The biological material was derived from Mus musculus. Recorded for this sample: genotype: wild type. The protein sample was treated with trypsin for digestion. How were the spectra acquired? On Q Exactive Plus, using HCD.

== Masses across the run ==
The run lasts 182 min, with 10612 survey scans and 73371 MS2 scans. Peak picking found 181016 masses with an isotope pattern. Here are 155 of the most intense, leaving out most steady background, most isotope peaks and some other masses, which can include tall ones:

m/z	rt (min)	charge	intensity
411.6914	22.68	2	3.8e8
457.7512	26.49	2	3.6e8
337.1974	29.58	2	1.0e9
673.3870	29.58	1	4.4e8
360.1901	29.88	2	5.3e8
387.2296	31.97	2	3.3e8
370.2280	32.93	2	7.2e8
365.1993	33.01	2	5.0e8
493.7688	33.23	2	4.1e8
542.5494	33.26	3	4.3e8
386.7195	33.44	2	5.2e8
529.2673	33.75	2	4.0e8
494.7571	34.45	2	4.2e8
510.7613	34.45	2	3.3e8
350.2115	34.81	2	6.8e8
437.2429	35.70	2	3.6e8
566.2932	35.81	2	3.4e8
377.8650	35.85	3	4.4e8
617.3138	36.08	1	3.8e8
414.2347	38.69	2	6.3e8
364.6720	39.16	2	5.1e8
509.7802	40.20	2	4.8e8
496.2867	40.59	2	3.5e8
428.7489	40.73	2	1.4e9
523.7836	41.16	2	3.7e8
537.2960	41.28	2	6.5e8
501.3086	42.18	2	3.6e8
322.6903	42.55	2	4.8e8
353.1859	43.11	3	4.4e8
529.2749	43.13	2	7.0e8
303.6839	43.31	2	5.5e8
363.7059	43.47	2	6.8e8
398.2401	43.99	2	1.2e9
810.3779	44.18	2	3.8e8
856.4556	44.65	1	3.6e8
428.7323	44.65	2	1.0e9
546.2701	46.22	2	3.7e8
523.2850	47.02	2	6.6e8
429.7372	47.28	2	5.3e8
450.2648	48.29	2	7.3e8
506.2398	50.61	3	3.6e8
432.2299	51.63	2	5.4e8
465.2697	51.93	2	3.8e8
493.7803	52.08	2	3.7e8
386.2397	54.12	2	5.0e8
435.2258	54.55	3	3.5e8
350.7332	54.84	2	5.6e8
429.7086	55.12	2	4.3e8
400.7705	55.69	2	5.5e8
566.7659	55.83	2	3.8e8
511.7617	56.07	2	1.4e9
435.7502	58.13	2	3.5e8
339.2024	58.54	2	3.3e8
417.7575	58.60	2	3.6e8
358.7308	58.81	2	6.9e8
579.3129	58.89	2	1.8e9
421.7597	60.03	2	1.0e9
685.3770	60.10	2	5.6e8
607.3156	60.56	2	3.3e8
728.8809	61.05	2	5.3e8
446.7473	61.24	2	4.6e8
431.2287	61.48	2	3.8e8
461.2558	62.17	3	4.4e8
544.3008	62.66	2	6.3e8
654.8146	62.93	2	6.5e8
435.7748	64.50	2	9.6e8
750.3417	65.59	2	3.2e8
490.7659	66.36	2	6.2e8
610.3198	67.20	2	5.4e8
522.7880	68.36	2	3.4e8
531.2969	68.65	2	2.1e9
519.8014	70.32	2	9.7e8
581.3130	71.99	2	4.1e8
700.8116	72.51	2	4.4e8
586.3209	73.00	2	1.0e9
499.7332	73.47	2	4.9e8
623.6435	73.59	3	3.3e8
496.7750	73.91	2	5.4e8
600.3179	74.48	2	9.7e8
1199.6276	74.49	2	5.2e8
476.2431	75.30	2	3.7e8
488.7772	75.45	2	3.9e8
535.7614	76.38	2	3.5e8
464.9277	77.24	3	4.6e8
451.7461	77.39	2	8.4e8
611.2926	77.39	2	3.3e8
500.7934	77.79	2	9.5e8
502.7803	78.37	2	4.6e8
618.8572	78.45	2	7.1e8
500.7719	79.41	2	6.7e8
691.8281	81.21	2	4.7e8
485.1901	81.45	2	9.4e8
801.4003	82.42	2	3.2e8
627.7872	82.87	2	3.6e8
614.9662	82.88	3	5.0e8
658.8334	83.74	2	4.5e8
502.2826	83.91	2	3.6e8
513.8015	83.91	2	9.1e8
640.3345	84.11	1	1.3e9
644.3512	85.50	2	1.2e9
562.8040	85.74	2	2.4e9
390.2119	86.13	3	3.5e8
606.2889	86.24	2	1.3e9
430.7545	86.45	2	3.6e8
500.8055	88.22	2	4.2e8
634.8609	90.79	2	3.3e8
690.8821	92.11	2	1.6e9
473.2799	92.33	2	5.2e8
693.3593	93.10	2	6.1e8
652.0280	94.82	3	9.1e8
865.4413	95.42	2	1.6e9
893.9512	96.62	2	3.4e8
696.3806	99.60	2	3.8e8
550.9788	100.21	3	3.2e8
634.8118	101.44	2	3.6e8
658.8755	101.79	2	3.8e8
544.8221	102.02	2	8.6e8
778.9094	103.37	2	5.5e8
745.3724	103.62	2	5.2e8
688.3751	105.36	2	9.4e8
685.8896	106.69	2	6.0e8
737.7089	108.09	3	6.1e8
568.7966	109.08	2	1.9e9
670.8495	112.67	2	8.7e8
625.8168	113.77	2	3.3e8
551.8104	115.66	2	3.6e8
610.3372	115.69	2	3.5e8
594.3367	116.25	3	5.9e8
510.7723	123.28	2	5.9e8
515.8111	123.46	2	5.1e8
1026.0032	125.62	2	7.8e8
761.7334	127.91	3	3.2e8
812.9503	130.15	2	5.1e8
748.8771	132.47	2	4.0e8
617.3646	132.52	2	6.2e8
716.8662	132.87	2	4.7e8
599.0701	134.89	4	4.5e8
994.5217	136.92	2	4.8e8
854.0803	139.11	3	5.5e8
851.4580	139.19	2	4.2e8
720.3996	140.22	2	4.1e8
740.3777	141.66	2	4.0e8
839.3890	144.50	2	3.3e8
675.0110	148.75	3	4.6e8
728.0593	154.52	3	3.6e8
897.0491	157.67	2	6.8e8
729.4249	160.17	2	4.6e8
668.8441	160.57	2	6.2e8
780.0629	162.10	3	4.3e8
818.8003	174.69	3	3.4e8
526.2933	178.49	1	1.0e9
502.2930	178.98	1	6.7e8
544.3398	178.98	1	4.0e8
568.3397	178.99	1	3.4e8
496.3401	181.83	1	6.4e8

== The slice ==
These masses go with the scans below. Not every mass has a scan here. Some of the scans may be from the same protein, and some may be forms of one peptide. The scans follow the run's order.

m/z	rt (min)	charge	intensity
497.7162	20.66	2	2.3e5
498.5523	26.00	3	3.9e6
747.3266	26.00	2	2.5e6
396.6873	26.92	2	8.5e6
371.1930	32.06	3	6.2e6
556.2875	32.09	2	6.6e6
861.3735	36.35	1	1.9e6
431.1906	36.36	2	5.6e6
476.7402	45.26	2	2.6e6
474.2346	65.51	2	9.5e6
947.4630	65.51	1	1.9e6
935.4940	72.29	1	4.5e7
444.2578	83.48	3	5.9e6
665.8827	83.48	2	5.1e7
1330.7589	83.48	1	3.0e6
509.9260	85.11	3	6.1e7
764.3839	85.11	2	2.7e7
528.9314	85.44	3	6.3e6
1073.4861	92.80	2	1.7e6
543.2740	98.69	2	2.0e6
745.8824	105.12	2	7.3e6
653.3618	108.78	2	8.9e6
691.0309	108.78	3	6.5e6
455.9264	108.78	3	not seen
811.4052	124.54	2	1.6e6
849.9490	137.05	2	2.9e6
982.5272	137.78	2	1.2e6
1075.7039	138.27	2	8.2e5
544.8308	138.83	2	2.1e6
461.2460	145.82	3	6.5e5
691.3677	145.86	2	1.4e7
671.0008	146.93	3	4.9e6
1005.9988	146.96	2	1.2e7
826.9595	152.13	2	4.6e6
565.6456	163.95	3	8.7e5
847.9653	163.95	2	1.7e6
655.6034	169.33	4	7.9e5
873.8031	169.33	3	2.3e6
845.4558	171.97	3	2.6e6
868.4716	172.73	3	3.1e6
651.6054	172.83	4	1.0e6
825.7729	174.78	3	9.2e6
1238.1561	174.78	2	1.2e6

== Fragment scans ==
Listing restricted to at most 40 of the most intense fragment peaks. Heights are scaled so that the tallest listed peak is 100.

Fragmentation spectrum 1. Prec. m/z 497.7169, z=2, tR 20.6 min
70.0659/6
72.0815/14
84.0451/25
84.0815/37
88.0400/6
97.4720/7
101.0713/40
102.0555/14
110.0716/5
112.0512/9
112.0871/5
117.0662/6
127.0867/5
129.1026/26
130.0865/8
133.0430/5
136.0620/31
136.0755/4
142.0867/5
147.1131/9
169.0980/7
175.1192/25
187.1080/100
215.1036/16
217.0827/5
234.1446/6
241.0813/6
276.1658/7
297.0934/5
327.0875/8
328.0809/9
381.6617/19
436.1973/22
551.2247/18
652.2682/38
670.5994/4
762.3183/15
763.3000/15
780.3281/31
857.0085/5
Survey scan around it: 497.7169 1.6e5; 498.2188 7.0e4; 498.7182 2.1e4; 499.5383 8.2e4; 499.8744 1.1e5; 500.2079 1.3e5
Interpretation: DVQTDC[+57.0215]TR (confidence 0.99)
Protein: Phosphatidylinositol 4,5-bisphosphate 5-phosphatase A (Inpp5j, P59644)
Explained peaks:
187.11,a2
101.07,Imm-Q
652.27,y5
780.33,y6
84.05,Imm-Q-NH3
175.12,y1
436.20,y3
381.66,y6-H2O^2
551.22,y4
215.10,b2
763.30,y6-NH3
762.32,y6-H2O
72.08,Imm-V
276.17,y2
88.04,a1
217.08,int. TD
133.04,Imm-C(cam)
112.09,Imm-R-NH3

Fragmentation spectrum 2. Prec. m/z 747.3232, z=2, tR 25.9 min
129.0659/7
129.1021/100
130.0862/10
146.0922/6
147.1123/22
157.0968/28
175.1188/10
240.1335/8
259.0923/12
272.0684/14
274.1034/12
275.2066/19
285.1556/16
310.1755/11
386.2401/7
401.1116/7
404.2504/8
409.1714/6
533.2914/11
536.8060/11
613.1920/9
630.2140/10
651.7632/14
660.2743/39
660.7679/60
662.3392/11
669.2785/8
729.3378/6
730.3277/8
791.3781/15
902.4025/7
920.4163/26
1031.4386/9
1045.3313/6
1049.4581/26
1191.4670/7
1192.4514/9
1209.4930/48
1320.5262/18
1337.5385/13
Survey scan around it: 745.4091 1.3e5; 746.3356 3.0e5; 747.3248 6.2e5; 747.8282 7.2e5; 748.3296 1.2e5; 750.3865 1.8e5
Interpretation: GVQC[+57.0215]EEEEEEKK (confidence 0.99)
Protein: Gephyrin (Gphn, Q8BUV3)
Explained peaks:
129.10,a2
660.77,y10-NH3^2
1209.49,y9
660.27,y10-H2O^2
157.10,b2
1049.46,y8
920.42,y7
147.11,y1
275.21,y2
1320.53,y10-NH3
285.16,b3
791.38,y6
1337.54,y10
259.09,int. EE
662.34,y5
533.29,y4
130.09,y1-NH3
1031.44,y8-H2O
1192.45,y9-NH3
669.28,y10^2
404.25,y3
902.40,y7-H2O
386.24,y3-H2O
1191.47,y9-H2O

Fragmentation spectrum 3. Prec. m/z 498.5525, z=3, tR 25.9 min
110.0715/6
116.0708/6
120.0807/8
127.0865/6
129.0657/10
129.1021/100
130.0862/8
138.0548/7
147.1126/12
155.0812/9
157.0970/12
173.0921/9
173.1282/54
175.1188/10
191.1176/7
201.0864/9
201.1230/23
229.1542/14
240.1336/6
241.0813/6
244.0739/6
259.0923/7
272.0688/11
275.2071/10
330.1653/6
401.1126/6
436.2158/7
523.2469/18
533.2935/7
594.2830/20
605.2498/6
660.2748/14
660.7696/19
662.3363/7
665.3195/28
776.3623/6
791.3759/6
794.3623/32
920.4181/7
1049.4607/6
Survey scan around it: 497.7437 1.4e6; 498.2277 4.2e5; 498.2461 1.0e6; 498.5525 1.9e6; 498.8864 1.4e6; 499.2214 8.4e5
Same neutral mass as scan 2, at another charge and at about the same time. The peaks in common include that scan's b2, y1, y2, y4, y5, y6, y7 and y8.
Interpretation: GVQC[+57.0215]EEEEEEKK (confidence 0.99)
Protein: Gephyrin (Gphn, Q8BUV3)
Explained peaks:
129.10,a2
660.77,y10-NH3^2
660.27,y10-H2O^2
157.10,b2
147.11,y1
275.21,y2
130.09,y1-NH3
920.42,y7
533.29,y4
662.34,y5
791.38,y6
605.25,y9^2
1049.46,y8

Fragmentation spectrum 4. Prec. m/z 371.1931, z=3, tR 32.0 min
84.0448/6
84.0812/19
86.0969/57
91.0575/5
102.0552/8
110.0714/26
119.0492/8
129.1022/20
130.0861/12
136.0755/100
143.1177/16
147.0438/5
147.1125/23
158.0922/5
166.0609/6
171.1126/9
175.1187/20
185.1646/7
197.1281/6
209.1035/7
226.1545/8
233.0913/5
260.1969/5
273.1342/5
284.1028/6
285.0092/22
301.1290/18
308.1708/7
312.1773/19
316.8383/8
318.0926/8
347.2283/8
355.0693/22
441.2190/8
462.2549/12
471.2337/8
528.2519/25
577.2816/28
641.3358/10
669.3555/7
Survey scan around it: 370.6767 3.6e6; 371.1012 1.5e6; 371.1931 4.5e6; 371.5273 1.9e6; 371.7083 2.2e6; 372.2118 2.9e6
Interpretation: YHAVISEHR (confidence 0.99)
Protein: Coiled-coil domain-containing protein 127 (Ccdc127, Q3TC33)
Explained peaks:
136.08,Imm-Y
86.10,Imm-L/I
110.07,Imm-H
528.25,y4
175.12,y1
312.18,y2
301.13,b2
143.12,int. AV-CO
641.34,y5
171.11,int. AV
102.06,Imm-E
471.23,b4
316.84,y8^3
441.22,y3
209.10,int. HA
308.17,int. HAV
84.04,Imm-E-H2O
273.13,a2
158.09,y1-NH3

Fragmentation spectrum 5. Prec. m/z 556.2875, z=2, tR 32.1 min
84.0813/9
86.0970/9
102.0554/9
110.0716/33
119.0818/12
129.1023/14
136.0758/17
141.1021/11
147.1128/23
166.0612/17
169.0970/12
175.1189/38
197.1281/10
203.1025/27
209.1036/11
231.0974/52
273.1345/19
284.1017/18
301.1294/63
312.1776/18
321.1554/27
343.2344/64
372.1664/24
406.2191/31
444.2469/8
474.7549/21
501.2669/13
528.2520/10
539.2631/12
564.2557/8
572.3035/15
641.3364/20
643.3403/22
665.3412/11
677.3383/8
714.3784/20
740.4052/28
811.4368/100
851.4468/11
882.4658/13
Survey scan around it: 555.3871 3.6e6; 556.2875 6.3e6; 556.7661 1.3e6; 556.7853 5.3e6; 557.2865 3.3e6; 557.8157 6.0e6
The same neutral mass as scan 4, in a different charge state and at about the same time. The peaks in common include scan 4's b2, y1, y2, y4 and y5.
Interpretation: YHAVISEHR (confidence 0.99)
Protein: Coiled-coil domain-containing protein 127 (Ccdc127, Q3TC33)
Explained peaks:
811.44,y7
301.13,b2
175.12,y1
110.07,Imm-H
740.41,y6
372.17,b3
474.75,y8^2
641.34,y5
273.13,a2
312.18,y2
136.08,Imm-Y
209.10,int. HA
528.25,y4
86.10,Imm-L/I
102.06,Imm-E
Probably mixed in: TEAPAAAGPEAK, 2+, precursor 556.78. Ions: y1 147.11, b2 231.10, y4 444.25, y5 501.27, y6 572.30, y7 643.34, y8 714.38, y10 882.47

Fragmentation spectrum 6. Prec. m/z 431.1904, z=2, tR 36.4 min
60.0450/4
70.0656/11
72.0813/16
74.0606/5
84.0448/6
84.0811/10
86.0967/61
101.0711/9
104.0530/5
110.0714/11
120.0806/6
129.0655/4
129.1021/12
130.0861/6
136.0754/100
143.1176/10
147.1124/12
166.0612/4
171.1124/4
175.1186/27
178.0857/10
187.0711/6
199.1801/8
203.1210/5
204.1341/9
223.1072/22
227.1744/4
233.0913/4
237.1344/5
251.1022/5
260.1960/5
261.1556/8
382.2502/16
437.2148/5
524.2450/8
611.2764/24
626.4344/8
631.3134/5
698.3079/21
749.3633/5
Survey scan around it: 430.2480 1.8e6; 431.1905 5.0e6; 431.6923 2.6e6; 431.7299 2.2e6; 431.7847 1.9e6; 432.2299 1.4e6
Interpretation: YSSSFDR (confidence 0.99)
Protein: Mitochondrial carrier homolog 2 (Mtch2, Q791V5)
Explained peaks:
136.08,Imm-Y
175.12,y1
611.28,y5
223.11,a2
698.31,y6
524.25,y4
120.08,Imm-F
251.10,b2
437.21,y3
233.09,b2-H2O
60.05,Imm-S

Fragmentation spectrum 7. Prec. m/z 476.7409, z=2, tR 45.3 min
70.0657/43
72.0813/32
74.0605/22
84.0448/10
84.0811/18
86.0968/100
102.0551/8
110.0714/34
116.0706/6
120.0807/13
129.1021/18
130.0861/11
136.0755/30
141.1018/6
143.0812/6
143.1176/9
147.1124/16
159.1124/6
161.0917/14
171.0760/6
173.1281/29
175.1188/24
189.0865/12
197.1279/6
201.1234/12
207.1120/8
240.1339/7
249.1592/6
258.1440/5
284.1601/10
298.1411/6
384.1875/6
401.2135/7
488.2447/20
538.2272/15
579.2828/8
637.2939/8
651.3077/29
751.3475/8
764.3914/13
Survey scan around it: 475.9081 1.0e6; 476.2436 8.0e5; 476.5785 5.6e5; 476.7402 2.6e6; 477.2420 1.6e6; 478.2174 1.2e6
Interpretation: TSLYSPER (confidence 0.99)
Protein: D-beta-hydroxybutyrate dehydrogenase, mitochondrial (Bdh1, Q80XN0)
Explained peaks:
86.10,Imm-L/I
70.07,Imm-P
136.08,Imm-Y
173.13,int. SL-CO
651.31,y5
175.12,y1
74.06,a1
488.24,y4
161.09,a2
764.39,y6
201.12,int. SL
189.09,b2
284.16,b3-H2O
84.04,Imm-E-H2O
102.06,Imm-E
401.21,y3
384.19,y3-NH3
171.08,b2-H2O

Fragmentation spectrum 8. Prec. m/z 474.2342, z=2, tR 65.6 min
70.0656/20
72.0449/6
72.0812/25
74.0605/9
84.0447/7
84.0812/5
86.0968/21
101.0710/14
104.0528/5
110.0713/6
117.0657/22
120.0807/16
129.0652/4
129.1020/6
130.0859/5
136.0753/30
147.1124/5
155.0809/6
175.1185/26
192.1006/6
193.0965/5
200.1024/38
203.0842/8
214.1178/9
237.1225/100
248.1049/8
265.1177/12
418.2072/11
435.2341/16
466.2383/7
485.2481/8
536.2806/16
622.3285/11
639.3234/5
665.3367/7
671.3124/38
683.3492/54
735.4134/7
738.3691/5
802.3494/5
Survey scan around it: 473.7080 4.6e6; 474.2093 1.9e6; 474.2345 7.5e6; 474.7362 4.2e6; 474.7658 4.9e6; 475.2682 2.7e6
Interpretation: TYFTPYR (confidence 0.99)
Protein: Ly-6/neurotoxin-like protein 1 (Lynx1, P0DP60)
Explained peaks:
237.12,a2
683.35,y5
136.08,Imm-Y
175.12,y1
70.07,Imm-P
120.08,Imm-F
435.23,y3
536.28,y4
265.12,b2
418.21,y3-NH3
74.06,a1
665.34,y5-H2O

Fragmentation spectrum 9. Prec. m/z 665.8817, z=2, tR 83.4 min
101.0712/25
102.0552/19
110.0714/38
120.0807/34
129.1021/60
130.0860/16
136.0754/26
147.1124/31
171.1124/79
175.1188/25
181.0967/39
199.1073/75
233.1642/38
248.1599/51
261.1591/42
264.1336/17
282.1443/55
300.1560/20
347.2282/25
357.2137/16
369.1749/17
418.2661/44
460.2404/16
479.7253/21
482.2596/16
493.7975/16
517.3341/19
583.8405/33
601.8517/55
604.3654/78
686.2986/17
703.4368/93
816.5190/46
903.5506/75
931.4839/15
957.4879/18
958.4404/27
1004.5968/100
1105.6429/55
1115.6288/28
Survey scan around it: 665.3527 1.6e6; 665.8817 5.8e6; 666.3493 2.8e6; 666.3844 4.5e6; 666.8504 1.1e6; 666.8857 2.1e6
Interpretation: GAPTTSLVSVAVTK (confidence 0.99)
Protein: Alpha-aminoadipic semialdehyde dehydrogenase (Aldh7a1, Q9DBF1)
Explained peaks:
1004.60,y10
703.44,y7
171.11,int. VA
604.37,y6
903.55,y9
199.11,int. PT
129.10,y1-H2O
282.14,int. PTT-H2O
1105.64,y11
601.85,y12^2
248.16,y2
816.52,y8
418.27,y4
181.10,int. PT-H2O
147.11,y1
101.07,a2
347.23,y3
300.16,int. PTT
517.33,y5
130.09,y1-NH3
357.21,int. VSVA
493.80,y10-H2O^2

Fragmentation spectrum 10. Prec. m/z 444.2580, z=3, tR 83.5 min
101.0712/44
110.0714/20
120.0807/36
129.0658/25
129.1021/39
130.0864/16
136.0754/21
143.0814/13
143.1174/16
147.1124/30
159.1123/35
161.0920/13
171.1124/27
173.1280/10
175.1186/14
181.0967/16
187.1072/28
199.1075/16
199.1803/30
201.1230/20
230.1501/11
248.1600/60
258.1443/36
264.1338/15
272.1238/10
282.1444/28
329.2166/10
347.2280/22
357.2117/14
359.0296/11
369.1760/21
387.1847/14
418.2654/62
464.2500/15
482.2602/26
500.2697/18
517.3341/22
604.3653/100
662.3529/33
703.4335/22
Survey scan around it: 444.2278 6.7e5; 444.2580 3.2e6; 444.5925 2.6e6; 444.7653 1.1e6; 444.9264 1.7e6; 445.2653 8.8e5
Same neutral mass as scan 9, in a different charge state and at about the same time. The peaks in common include that scan's y1, y2, y3, y4, y5, y6 and y7.
Interpretation: GAPTTSLVSVAVTK (confidence 0.99)
Protein: Alpha-aminoadipic semialdehyde dehydrogenase (Aldh7a1, Q9DBF1)
Explained peaks:
604.37,y6
418.27,y4
248.16,y2
101.07,a2
129.10,y1-H2O
258.14,int. SVA
159.11,int. VS-CO
147.11,y1
187.11,int. VS
171.11,int. VA
129.07,b2
347.23,y3
517.33,y5
703.43,y7
201.12,y4-NH3^2
500.27,int. PTTSL
199.11,int. PT
130.09,y1-NH3
143.12,int. VA-CO
181.10,int. PT-H2O
387.18,int. PTTS
357.21,int. VSVA
230.15,y2-H2O
329.22,y3-H2O

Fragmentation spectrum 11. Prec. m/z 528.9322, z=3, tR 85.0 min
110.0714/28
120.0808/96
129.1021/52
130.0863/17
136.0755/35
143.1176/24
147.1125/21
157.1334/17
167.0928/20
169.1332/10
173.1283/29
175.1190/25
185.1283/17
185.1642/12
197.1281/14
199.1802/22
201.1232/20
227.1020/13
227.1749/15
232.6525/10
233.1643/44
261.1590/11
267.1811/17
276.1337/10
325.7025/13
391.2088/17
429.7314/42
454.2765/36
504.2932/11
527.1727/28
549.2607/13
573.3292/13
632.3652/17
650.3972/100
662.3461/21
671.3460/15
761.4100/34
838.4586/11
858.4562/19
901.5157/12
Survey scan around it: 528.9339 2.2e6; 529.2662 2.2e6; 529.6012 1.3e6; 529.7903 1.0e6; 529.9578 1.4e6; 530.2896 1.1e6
Interpretation: LFQEDNGMPVH[+57.0215]LK (confidence 0.40); alternatively something unlisted (confidence 0.60)
Protein: Cytochrome c oxidase subunit 7A2, mitochondrial (Cox7a2, P48771), if the peptide is right
Explained peaks:
650.40,y5
120.08,Imm-F
129.10,y1-H2O
233.16,a2
454.28,y3
110.07,Imm-H
147.11,y1
391.21,int. PVH[+57.0215]
130.09,y1-NH3
325.70,y5^2
838.46,y7
261.16,b2
504.29,int. PVH[+57.0215]L

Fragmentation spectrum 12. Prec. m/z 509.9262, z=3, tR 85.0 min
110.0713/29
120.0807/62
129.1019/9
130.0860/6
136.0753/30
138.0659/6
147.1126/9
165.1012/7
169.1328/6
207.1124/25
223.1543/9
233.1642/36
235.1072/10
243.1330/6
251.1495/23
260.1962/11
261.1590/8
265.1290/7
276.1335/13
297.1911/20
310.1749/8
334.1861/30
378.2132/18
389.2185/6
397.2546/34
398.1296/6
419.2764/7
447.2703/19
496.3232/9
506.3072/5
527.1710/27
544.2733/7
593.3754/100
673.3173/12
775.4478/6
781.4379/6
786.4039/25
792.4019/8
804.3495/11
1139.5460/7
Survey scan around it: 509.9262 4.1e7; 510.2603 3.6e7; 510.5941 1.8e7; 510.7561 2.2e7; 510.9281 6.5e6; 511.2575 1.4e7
Interpretation: LFQEDNGMPVHLK (confidence 0.99)
Protein: Cytochrome c oxidase subunit 7A2, mitochondrial (Cox7a2, P48771)
Explained peaks:
593.38,y5
120.08,Imm-F
233.16,a2
397.25,y3
334.19,int. PVH
110.07,Imm-H
251.15,int. HL
297.19,y5^2
447.27,int. PVHL
276.13,int. FQ
804.35,b7
260.20,y2
223.15,int. HL-CO
129.10,y1-H2O
496.32,y4
147.11,y1
261.16,b2
1139.55,y10
781.44,y7
130.09,y1-NH3
389.22,b3

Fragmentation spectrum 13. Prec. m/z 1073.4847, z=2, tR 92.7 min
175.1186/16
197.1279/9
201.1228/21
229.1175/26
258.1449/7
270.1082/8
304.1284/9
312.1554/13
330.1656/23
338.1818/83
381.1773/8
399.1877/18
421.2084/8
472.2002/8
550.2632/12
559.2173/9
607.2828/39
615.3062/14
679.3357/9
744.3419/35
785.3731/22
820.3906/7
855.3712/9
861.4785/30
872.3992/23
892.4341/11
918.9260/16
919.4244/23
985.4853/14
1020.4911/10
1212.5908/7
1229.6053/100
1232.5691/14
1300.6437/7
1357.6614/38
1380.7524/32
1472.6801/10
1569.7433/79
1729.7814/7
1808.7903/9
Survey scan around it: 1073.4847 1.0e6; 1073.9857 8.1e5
Interpretation: N[+0.9840]LTSC[+57.0215]PDGAPFIQHGPDYR (confidence 0.98)
Protein: Sodium/potassium-transporting ATPase subunit beta-3 (Atp1b3, P97370)
Explained peaks:
1229.61,y10
338.18,y2
1569.74,y14
607.28,y5
1357.66,y12
744.34,y6
229.12,b2
872.40,y7
330.17,b3
785.37,y14^2
201.12,a2
399.19,b4-H2O
175.12,y1
615.31,y10^2
985.49,y8
312.16,b3-H2O
550.26,y4
1472.68,y13
559.22,b5-H2O
1808.79,b17
855.37,y7-NH3
679.34,y12^2
270.11,int. PDG
1729.78,y15
1300.64,y11

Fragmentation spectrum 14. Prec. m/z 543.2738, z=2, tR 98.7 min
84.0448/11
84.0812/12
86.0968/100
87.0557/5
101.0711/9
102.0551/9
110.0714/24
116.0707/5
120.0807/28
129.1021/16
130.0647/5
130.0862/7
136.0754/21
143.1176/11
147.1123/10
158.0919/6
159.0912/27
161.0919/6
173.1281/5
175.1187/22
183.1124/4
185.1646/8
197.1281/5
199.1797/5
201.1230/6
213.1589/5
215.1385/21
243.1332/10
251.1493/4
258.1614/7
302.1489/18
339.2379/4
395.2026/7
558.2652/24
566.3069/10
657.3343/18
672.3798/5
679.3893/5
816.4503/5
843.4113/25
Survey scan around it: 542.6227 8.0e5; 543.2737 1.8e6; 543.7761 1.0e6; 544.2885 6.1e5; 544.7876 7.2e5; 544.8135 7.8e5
Interpretation: LEWVYGYR (confidence 0.99)
Protein: Echinoderm microtubule-associated protein-like 6 (Eml6, Q5SQM0) (or a close relative)
Explained peaks:
86.10,Imm-L/I
159.09,Imm-W
843.41,y6
558.27,y4
175.12,y1
215.14,a2
136.08,Imm-Y
657.33,y5
84.04,Imm-E-H2O
243.13,b2
102.06,Imm-E
395.20,y3
158.09,y1-NH3

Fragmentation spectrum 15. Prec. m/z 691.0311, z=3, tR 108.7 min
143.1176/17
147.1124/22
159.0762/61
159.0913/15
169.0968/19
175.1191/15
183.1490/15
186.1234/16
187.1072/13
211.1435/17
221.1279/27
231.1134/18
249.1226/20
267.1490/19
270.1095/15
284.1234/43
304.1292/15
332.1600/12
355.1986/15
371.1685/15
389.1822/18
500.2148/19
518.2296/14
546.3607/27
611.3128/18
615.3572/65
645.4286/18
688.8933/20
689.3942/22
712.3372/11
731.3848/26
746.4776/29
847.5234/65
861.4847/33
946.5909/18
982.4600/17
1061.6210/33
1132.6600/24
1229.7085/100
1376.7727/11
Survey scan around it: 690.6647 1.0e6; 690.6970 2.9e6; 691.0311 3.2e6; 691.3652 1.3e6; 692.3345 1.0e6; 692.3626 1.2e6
Interpretation: unidentified

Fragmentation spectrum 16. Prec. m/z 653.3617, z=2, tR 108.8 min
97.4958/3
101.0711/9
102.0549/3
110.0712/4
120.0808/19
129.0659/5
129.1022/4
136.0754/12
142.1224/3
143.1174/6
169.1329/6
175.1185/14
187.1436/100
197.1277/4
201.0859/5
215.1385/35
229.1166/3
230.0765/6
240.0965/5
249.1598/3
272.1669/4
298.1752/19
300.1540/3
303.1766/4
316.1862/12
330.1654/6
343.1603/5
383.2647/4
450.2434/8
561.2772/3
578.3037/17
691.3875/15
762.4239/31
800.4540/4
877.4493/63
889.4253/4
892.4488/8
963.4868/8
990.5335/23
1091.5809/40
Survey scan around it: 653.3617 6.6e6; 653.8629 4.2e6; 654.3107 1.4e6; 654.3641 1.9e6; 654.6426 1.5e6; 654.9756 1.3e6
Interpretation: TLTIDAIQFQR (confidence 0.99)
Protein: Carnitine O-palmitoyltransferase 2, mitochondrial (Cpt2, P52825)
Explained peaks:
187.14,a2
877.45,y7
1091.58,y9
215.14,b2
762.42,y6
990.53,y8
120.08,Imm-F
298.18,b3-H2O
578.30,y4
691.39,y5
175.12,y1
316.19,b3
101.07,Imm-Q
450.24,y3
330.17,int. TID
197.13,b2-H2O
303.18,y2
229.12,int. ID
300.15,int. IDA
561.28,y4-NH3

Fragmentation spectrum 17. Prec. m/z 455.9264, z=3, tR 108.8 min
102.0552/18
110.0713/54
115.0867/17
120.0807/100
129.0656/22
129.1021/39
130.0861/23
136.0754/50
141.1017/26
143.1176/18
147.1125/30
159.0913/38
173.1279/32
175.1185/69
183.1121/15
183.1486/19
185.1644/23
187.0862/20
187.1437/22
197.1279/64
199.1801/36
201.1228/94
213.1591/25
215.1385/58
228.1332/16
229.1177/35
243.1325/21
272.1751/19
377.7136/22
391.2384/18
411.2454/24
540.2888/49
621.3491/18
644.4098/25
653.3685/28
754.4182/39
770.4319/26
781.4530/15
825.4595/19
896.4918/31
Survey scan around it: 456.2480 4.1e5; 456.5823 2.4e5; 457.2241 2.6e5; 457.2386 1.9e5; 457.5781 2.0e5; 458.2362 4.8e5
Interpretation: LWSLADHALIAR (confidence 0.60); alternatively something unlisted (confidence 0.40)
Protein: Echinoderm microtubule-associated protein-like 6 (Eml6, Q5SQM0), if the peptide is right
Explained peaks:
175.12,y1
110.07,Imm-H
159.09,Imm-W
272.18,a2
Probably mixed in: EIDIAATLEHVR, 3+, precursor 456.25. Ions: b2 243.13, y3 411.25, y4 540.29, y5 653.37, y6 754.42, y7 825.46, y8 896.49

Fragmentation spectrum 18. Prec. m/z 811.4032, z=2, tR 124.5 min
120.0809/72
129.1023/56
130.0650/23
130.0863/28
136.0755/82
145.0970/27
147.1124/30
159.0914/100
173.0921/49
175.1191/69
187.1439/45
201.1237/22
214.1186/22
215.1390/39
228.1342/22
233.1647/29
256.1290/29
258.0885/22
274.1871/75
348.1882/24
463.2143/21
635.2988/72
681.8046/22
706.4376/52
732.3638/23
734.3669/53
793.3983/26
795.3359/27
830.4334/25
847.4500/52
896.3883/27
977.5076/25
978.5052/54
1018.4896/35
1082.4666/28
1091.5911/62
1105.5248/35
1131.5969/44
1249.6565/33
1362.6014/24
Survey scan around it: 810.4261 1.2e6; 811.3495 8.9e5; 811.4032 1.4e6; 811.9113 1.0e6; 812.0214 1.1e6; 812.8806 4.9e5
Interpretation: TAMWGNLLVTADNSK as its M+1 isotope (confidence 0.90)
Explained peaks:
159.09,Imm-W
635.30,y6
129.10,y1-H2O
734.37,y7
847.45,y8
173.09,b2
1131.60,y11
147.11,y1
130.09,y1-NH3
145.10,a2
348.19,y3
463.21,y4

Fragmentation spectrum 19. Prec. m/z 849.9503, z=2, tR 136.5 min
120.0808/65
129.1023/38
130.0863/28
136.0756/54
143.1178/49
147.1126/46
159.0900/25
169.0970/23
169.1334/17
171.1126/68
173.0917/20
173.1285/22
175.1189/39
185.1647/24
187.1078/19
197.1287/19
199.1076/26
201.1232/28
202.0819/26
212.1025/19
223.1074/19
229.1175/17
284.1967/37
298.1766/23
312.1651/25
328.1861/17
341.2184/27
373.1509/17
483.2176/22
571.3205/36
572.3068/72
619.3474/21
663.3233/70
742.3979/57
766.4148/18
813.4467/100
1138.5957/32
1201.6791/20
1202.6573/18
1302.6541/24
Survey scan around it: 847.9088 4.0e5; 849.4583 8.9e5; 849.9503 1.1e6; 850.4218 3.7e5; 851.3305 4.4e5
Interpretation: TPVVMVDEILSSSPPK (confidence 0.90)
Protein: Sodium/potassium/calcium exchanger 4 (Slc24a4, Q8CGQ8)
Explained peaks:
171.11,a2
147.11,y1
129.10,y1-H2O
130.09,y1-NH3
341.22,y3
199.11,b2
1302.65,y12
298.18,b3

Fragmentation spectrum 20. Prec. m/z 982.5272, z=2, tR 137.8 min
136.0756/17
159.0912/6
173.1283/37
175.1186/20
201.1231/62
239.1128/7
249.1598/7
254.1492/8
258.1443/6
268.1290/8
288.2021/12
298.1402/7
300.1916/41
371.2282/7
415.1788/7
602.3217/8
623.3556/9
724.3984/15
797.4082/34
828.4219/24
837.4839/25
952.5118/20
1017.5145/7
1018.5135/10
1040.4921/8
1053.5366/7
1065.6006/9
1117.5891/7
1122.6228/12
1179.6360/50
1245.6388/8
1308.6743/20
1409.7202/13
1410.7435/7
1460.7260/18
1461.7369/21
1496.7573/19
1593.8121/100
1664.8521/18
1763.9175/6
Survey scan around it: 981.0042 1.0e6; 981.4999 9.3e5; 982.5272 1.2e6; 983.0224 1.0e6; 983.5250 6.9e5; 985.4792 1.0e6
Interpretation: TVVAPSTEGGLN[+0.9840]LTSTFLR (confidence 0.99)
Protein: Prostaglandin-H2 D-isomerase (Ptgds, O09114)
Explained peaks:
1593.81,y15
201.12,b2
1179.64,y11
300.19,b3
173.13,a2
797.41,y15^2
837.48,y7
175.12,y1
952.51,y8
1308.67,y12
1496.76,y14
1664.85,y16
724.40,y6
1409.72,y13
1122.62,y10
288.20,y2
1065.60,y9
623.36,y5
415.18,int. PSTE
371.23,b4
1763.92,y17

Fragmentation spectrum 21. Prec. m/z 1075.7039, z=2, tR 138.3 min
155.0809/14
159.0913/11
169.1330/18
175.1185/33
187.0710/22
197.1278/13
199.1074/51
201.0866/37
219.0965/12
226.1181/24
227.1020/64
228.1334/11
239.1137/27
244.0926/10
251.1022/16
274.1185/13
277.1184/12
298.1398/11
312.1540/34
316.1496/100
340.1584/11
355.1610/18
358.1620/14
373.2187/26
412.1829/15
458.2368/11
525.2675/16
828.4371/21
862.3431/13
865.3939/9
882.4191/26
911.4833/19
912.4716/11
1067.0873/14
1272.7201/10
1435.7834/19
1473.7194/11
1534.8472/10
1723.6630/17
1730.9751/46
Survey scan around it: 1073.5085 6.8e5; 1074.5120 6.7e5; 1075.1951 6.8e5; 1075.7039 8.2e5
Interpretation: no confident match

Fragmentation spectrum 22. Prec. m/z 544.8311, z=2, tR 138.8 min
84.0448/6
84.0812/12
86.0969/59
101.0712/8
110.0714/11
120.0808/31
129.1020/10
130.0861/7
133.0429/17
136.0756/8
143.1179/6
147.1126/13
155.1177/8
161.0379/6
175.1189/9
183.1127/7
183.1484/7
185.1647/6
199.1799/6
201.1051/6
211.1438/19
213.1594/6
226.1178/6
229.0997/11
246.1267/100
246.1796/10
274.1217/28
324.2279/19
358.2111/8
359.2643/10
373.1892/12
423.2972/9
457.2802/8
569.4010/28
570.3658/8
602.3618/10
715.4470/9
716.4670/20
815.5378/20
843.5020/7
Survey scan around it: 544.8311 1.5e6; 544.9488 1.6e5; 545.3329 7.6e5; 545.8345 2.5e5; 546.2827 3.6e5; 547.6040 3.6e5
Interpretation: C[+57.0215]LVFPLIVK (confidence 0.99)
Protein: Mitochondrial inner membrane protein OXA1L (Oxa1l, Q8BGA9)
Explained peaks:
246.13,a2
86.10,Imm-L/I
120.08,Imm-F
274.12,b2
569.40,y5
815.54,y7
716.47,y6
324.23,int. PLI
211.14,int. PL
133.04,a1
147.11,y1
373.19,b3
84.08,Imm-K-NH3
129.10,y1-H2O
359.26,y3
246.18,y2
423.30,int. PLIV
457.28,int. LVFP
358.21,int. FPL
130.09,y1-NH3
183.15,int. PL-CO
185.16,int. LV-CO
213.16,int. LV

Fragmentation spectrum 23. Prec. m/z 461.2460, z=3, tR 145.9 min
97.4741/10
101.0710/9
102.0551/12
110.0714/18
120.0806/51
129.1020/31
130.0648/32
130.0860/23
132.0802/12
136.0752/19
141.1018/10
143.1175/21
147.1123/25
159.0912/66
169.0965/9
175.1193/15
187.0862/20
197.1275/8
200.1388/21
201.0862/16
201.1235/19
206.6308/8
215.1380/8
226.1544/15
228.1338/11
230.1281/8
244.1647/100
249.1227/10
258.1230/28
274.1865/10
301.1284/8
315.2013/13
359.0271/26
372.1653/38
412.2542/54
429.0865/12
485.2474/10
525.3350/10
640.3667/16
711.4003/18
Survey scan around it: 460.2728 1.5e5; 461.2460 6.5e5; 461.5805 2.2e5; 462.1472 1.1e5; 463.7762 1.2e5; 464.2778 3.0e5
Interpretation: AWNIWADIPAPK (confidence 0.99)
Protein: Alpha-aminoadipic semialdehyde dehydrogenase (Aldh7a1, Q9DBF1)
Explained peaks:
244.16,y2
159.09,Imm-W
412.25,y4
372.17,b3
129.10,y1-H2O
258.12,b2
147.11,y1
130.09,y1-NH3
200.14,int. NI-CO
711.40,y7
640.37,y6
226.15,y2-H2O
315.20,y3
228.13,int. NI
525.34,y5
485.25,b4
141.10,int. PA-CO
169.10,int. PA
230.13,a2
206.63,y4^2
301.13,int. WN

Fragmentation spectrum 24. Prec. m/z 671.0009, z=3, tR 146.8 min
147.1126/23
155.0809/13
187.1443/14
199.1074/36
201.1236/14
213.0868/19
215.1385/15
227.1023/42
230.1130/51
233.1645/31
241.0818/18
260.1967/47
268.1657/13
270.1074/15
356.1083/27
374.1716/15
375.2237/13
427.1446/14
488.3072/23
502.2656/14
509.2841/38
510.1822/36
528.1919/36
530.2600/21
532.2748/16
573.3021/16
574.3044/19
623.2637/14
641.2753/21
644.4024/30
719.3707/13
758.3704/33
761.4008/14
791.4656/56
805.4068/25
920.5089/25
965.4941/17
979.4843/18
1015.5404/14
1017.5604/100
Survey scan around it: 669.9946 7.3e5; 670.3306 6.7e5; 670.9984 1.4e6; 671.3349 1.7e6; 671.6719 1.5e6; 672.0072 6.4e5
Interpretation: EEN[+0.9840]ATIATYPEFGVLDLK (confidence 0.90)
Protein: Sodium/potassium-transporting ATPase subunit beta-3 (Atp1b3, P97370)
Explained peaks:
1017.56,y9
791.47,y7
260.20,y2
227.10,int. PE
509.28,y9^2
528.19,b5-H2O
199.11,int. PE-CO
644.40,y6
356.11,b3-H2O
920.51,y8
147.11,y1
488.31,y4
641.28,b6-H2O
530.26,int. PEFGV
241.08,b2-H2O
374.17,int. PEF
215.14,int. TI
427.14,b4-H2O
187.14,int. TI-CO
375.22,y3

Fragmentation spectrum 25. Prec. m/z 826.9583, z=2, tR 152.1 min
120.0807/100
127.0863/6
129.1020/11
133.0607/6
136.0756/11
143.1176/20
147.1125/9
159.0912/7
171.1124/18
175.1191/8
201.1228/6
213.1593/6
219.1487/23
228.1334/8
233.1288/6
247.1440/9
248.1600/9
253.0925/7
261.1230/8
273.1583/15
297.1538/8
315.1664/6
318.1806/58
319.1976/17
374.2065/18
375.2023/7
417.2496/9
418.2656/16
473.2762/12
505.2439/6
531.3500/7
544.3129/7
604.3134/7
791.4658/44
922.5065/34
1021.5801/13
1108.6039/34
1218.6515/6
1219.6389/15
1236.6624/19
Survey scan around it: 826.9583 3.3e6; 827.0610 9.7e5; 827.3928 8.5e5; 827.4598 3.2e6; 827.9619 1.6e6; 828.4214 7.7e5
Interpretation: GIFVQSVMPYLVATK (confidence 0.99)
Protein: Very-long-chain 3-oxoacyl-CoA reductase (Hsd17b12, O70503)
Explained peaks:
120.08,Imm-F
318.18,b3
791.47,y7
922.51,y8
1108.60,y10
219.15,int. FV-CO
143.12,a2
1236.66,y11
171.11,b2
374.21,int. PYL
319.20,y3
418.27,y4
1219.64,y11-NH3
1021.58,y9
473.28,int. PYLV
129.10,y1-H2O
136.08,Imm-Y
248.16,y2
417.25,b4
247.14,int. FV
147.11,y1
228.13,int. VQ
261.12,int. PY
297.15,int. VQS-H2O
531.35,y5
375.20,int. FVQ
544.31,int. PYLVA
213.16,int. LV
1218.65,y11-H2O
505.24,int. MPYL
315.17,int. VQS
233.13,int. PY-CO

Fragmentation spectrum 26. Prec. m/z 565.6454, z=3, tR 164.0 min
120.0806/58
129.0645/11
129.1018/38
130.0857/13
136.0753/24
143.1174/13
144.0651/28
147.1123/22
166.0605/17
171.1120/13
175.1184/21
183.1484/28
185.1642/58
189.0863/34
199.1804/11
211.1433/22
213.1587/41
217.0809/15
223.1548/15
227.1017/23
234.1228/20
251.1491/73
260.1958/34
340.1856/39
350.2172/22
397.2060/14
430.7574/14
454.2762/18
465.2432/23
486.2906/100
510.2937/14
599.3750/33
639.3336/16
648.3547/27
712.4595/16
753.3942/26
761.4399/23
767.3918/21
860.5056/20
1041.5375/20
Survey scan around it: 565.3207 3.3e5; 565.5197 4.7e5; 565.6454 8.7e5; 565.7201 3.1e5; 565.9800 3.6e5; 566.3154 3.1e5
Interpretation: DTPLEGLEQLLPELK (confidence 0.90)
Protein: Transmembrane protein 143 (Tmem143, Q8VD26)
Explained peaks:
486.29,y4
340.19,int. PLE
129.10,y1-H2O
189.09,a2
260.20,y2
599.38,y5
147.11,y1
712.46,y6
639.33,int. PLEGLE
217.08,b2
397.21,int. PLEG
510.29,int. PLEGL
130.09,y1-NH3
Probably mixed in: LHVDPENFRLLGNMIVIVLGHHLGK, 5+, precursor 565.12. Ions: b2 251.15, b3 350.22, y4 454.28, b4 465.24, y6 648.35, y7 761.44, y8 860.51

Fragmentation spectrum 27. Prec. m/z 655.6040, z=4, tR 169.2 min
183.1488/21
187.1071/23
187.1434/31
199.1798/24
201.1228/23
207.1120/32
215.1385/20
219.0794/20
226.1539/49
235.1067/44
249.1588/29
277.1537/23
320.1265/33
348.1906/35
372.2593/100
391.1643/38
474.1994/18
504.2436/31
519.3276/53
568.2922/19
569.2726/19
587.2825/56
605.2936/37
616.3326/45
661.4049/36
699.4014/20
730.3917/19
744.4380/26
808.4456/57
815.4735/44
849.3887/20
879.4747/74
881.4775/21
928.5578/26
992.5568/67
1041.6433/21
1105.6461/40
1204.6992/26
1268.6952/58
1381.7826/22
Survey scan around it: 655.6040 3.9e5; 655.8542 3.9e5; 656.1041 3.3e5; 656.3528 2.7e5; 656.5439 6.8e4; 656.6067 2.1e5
Interpretation: ATM[+15.9949]ALTLGGTAYAIYLLAM[+15.9949]AAFPKK (confidence 0.99)
Protein: Cytochrome c oxidase subunit 7A2, mitochondrial (Cox7a2, P48771)
Explained peaks:
372.26,y3
879.47,y8
992.56,y9
1268.70,y11
808.45,y7
587.28,b6-H2O
519.33,y4
226.15,int. PK
815.47,y8-CH4SO
235.11,int. AY
1105.65,y10
391.16,b4
605.29,b6
661.40,y6
348.19,int. YAI
320.13,b3
207.11,int. AY-CO
187.14,int. LT-CO
504.24,b5
249.16,int. IY-CO
744.44,y7-CH4SO
928.56,y9-CH4SO
1204.70,y11-CH4SO
277.15,int. IY
1381.78,y12
1041.64,y10-CH4SO
215.14,int. LT
219.08,int. M[+15.9949]A

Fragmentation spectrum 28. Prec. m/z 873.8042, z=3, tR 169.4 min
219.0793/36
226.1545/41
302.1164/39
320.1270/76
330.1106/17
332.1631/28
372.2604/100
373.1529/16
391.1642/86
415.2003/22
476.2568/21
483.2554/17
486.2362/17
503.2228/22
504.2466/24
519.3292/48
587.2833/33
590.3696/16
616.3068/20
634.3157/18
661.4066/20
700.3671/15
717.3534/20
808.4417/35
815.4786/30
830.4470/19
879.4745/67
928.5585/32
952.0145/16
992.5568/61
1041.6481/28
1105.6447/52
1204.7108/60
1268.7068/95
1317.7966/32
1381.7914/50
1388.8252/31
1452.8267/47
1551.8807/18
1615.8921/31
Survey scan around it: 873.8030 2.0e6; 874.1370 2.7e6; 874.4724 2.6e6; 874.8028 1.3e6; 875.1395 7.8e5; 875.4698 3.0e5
Same neutral mass as scan 27, in a different charge state and at about the same time. Recurring here: scan 27's y4, y6, y7, y8, y9, y10, y11 and y12.
Interpretation: ATM[+15.9949]ALTLGGTAYAIYLLAM[+15.9949]AAFPKK (confidence 0.98)
Protein: Cytochrome c oxidase subunit 7A2, mitochondrial (Cox7a2, P48771)
Explained peaks:
372.26,y3
1268.71,y11
391.16,b4
320.13,b3
879.47,y8
992.56,y9
1204.71,y11-CH4SO
1105.64,y10
1381.79,y12
519.33,y4
1452.83,y13
226.15,int. PK
302.12,b3-H2O
219.08,int. M[+15.9949]A
808.44,y7
587.28,b6-H2O
928.56,y9-CH4SO
1317.80,y12-CH4SO
1615.89,y14
1388.83,y13-CH4SO
815.48,y8-CH4SO
1041.65,y10-CH4SO
332.16,int. M[+15.9949]AL
504.25,b5
476.26,a5
661.41,y6
486.24,b5-H2O
590.37,y5
373.15,b4-H2O
700.37,b7-H2O

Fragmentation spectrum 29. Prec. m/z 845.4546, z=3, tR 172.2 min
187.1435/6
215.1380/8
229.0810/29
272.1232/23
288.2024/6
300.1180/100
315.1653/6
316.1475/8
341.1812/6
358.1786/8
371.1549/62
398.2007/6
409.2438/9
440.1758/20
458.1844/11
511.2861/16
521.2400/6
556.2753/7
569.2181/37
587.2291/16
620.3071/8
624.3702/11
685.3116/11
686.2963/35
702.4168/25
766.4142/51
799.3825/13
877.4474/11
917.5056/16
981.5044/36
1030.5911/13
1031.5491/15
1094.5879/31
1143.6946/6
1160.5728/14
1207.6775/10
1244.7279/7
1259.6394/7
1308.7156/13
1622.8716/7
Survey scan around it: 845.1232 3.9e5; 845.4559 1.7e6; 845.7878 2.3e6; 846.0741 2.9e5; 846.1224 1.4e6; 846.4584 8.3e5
Interpretation: unassigned

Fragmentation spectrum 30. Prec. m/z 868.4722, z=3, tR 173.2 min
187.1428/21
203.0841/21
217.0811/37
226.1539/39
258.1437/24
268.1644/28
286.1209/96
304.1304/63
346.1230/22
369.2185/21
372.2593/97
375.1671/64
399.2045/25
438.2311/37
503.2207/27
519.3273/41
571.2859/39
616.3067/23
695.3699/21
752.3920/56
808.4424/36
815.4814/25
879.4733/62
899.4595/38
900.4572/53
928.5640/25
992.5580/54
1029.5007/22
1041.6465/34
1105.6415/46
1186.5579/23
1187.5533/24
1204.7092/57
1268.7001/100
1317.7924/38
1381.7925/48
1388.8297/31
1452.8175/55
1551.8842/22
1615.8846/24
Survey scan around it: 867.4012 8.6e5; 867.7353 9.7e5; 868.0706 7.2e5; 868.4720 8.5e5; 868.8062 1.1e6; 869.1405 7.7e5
Against scan 27, this peptide measures about 15.99 Da lighter. Recurring here: scan 27's y3, y4, y7, y8, y9, y10, y11 and y12. Moved by the same mass: scan 27's b3 to 304.13, b4 to 375.17.
Interpretation: ATMALTLGGTAYAIYLLAM[+15.9949]AAFPKK (confidence 0.99)
Protein: Cytochrome c oxidase subunit 7A2, mitochondrial (Cox7a2, P48771)
Explained peaks:
1268.70,y11
372.26,y3
286.12,b3-H2O
375.17,b4
304.13,b3
879.47,y8
1204.71,y11-CH4SO
1452.82,y13
992.56,y9
1381.79,y12
1105.64,y10
519.33,y4
571.29,b6-H2O
226.15,int. PK
1317.79,y12-CH4SO
899.46,b10-H2O
808.44,y7
1041.65,y10-CH4SO
1388.83,y13-CH4SO
928.56,y9-CH4SO
1615.88,y14
1551.88,y14-CH4SO
203.08,int. MA

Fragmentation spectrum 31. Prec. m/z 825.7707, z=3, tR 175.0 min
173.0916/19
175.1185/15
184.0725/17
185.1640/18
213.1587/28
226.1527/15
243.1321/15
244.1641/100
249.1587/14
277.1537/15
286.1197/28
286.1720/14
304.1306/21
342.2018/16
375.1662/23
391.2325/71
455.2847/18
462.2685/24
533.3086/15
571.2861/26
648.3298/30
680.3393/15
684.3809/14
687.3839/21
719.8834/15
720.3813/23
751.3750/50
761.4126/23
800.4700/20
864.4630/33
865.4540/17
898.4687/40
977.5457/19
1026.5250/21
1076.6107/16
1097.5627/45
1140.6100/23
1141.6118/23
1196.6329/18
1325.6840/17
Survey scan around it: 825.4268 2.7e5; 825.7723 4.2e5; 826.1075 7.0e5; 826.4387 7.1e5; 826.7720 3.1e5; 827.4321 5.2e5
Against scan 30, the neutral mass is about 128.10 Da lighter. The peaks in common include that scan's b3 and b4. Shifted by that mass: that scan's y4 to 391.23 (y3 here), y7 to 680.34 (y6 here), y8 to 751.38 (y7 here), y9 to 864.46 (y8 here), y10 to 977.55 (y9 here).
Interpretation: ATMALTLGGTAYAIYLLAM[+15.9949]AAFPK (confidence 0.99)
Protein: Cytochrome c oxidase subunit 7A2, mitochondrial (Cox7a2, P48771)
Explained peaks:
244.16,y2
391.23,y3
751.38,y7
864.46,y8
286.12,b3-H2O
571.29,b6-H2O
462.27,y4
375.17,b4
1141.61,y10 isotope
1140.61,y10
687.38,y7-CH4SO
304.13,b3
173.09,b2
977.55,y9
1076.61,y10-CH4SO
533.31,y5
680.34,y6
277.15,int. IY
226.15,y2-H2O
249.16,int. IY-CO

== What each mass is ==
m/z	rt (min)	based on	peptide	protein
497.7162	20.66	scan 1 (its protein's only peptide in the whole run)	DVQTDC[+57.0215]TR	Inpp5j (rests on one peptide)
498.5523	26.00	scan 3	GVQC[+57.0215]EEEEEEKK	Gphn
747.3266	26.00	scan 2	GVQC[+57.0215]EEEEEEKK	Gphn
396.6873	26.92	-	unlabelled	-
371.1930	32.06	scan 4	YHAVISEHR	Ccdc127
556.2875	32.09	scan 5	YHAVISEHR	Ccdc127
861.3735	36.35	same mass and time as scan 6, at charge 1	YSSSFDR	Mtch2
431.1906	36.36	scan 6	YSSSFDR	Mtch2
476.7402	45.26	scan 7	TSLYSPER	Bdh1
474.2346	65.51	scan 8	TYFTPYR	Lynx1
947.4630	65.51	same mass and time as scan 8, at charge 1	TYFTPYR	Lynx1
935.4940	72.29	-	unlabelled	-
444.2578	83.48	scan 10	GAPTTSLVSVAVTK	Aldh7a1
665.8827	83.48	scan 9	GAPTTSLVSVAVTK	Aldh7a1
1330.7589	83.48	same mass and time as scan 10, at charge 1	GAPTTSLVSVAVTK	Aldh7a1
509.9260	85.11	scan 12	LFQEDNGMPVHLK	Cox7a2
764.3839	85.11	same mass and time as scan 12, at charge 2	LFQEDNGMPVHLK	Cox7a2
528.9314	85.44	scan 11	LFQEDNGMPVH[+57.0215]LK (only a guess)	Cox7a2, if the peptide is right
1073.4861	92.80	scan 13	N[+0.9840]LTSC[+57.0215]PDGAPFIQHGPDYR	Atp1b3
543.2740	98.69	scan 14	LEWVYGYR	Eml6 (or a close relative)
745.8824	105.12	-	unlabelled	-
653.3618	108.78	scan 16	TLTIDAIQFQR	Cpt2
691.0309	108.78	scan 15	unlabelled	-
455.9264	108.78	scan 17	LWSLADHALIAR (uncertain)	Eml6, if the peptide is right
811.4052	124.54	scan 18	TAMWGNLLVTADNSK as its M+1 isotope	-
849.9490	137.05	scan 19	TPVVMVDEILSSSPPK	Slc24a4
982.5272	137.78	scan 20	TVVAPSTEGGLN[+0.9840]LTSTFLR	Ptgds
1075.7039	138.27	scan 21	unlabelled	-
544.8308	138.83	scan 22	C[+57.0215]LVFPLIVK	Oxa1l
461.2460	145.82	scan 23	AWNIWADIPAPK	Aldh7a1
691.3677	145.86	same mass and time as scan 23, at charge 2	AWNIWADIPAPK	Aldh7a1
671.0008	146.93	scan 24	EEN[+0.9840]ATIATYPEFGVLDLK	Atp1b3
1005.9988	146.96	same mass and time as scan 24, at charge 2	EEN[+0.9840]ATIATYPEFGVLDLK	Atp1b3
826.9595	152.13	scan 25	GIFVQSVMPYLVATK	Hsd17b12
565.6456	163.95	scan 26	DTPLEGLEQLLPELK	Tmem143
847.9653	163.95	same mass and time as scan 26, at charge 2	DTPLEGLEQLLPELK	Tmem143
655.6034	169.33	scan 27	ATM[+15.9949]ALTLGGTAYAIYLLAM[+15.9949]AAFPKK	Cox7a2
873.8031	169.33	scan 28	ATM[+15.9949]ALTLGGTAYAIYLLAM[+15.9949]AAFPKK	Cox7a2
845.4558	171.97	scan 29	unlabelled	-
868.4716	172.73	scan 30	ATMALTLGGTAYAIYLLAM[+15.9949]AAFPKK	Cox7a2
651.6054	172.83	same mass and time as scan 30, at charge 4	ATMALTLGGTAYAIYLLAM[+15.9949]AAFPKK	Cox7a2
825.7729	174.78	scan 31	ATMALTLGGTAYAIYLLAM[+15.9949]AAFPK	Cox7a2
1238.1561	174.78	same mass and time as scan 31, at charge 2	ATMALTLGGTAYAIYLLAM[+15.9949]AAFPK	Cox7a2

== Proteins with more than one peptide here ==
- Scans 9, 10 and 23: 2 peptides of Alpha-aminoadipic semialdehyde dehydrogenase (Aldh7a1, Q9DBF1). These scans cover residues 98-109 and 219-232 of its 539 residues.
- Scans 12, 27, 28, 30 and 31: 3 peptides of Cytochrome c oxidase subunit 7A2, mitochondrial (Cox7a2, P48771). These scans cover residues 34-46 and 57-81 of its 83 residues. Scan 11 may belong here too.
- Scans 13 and 24: 2 peptides of Sodium/potassium-transporting ATPase subunit beta-3 (Atp1b3, P97370). These scans cover residues 124-142 and 195-212 of its 278 residues.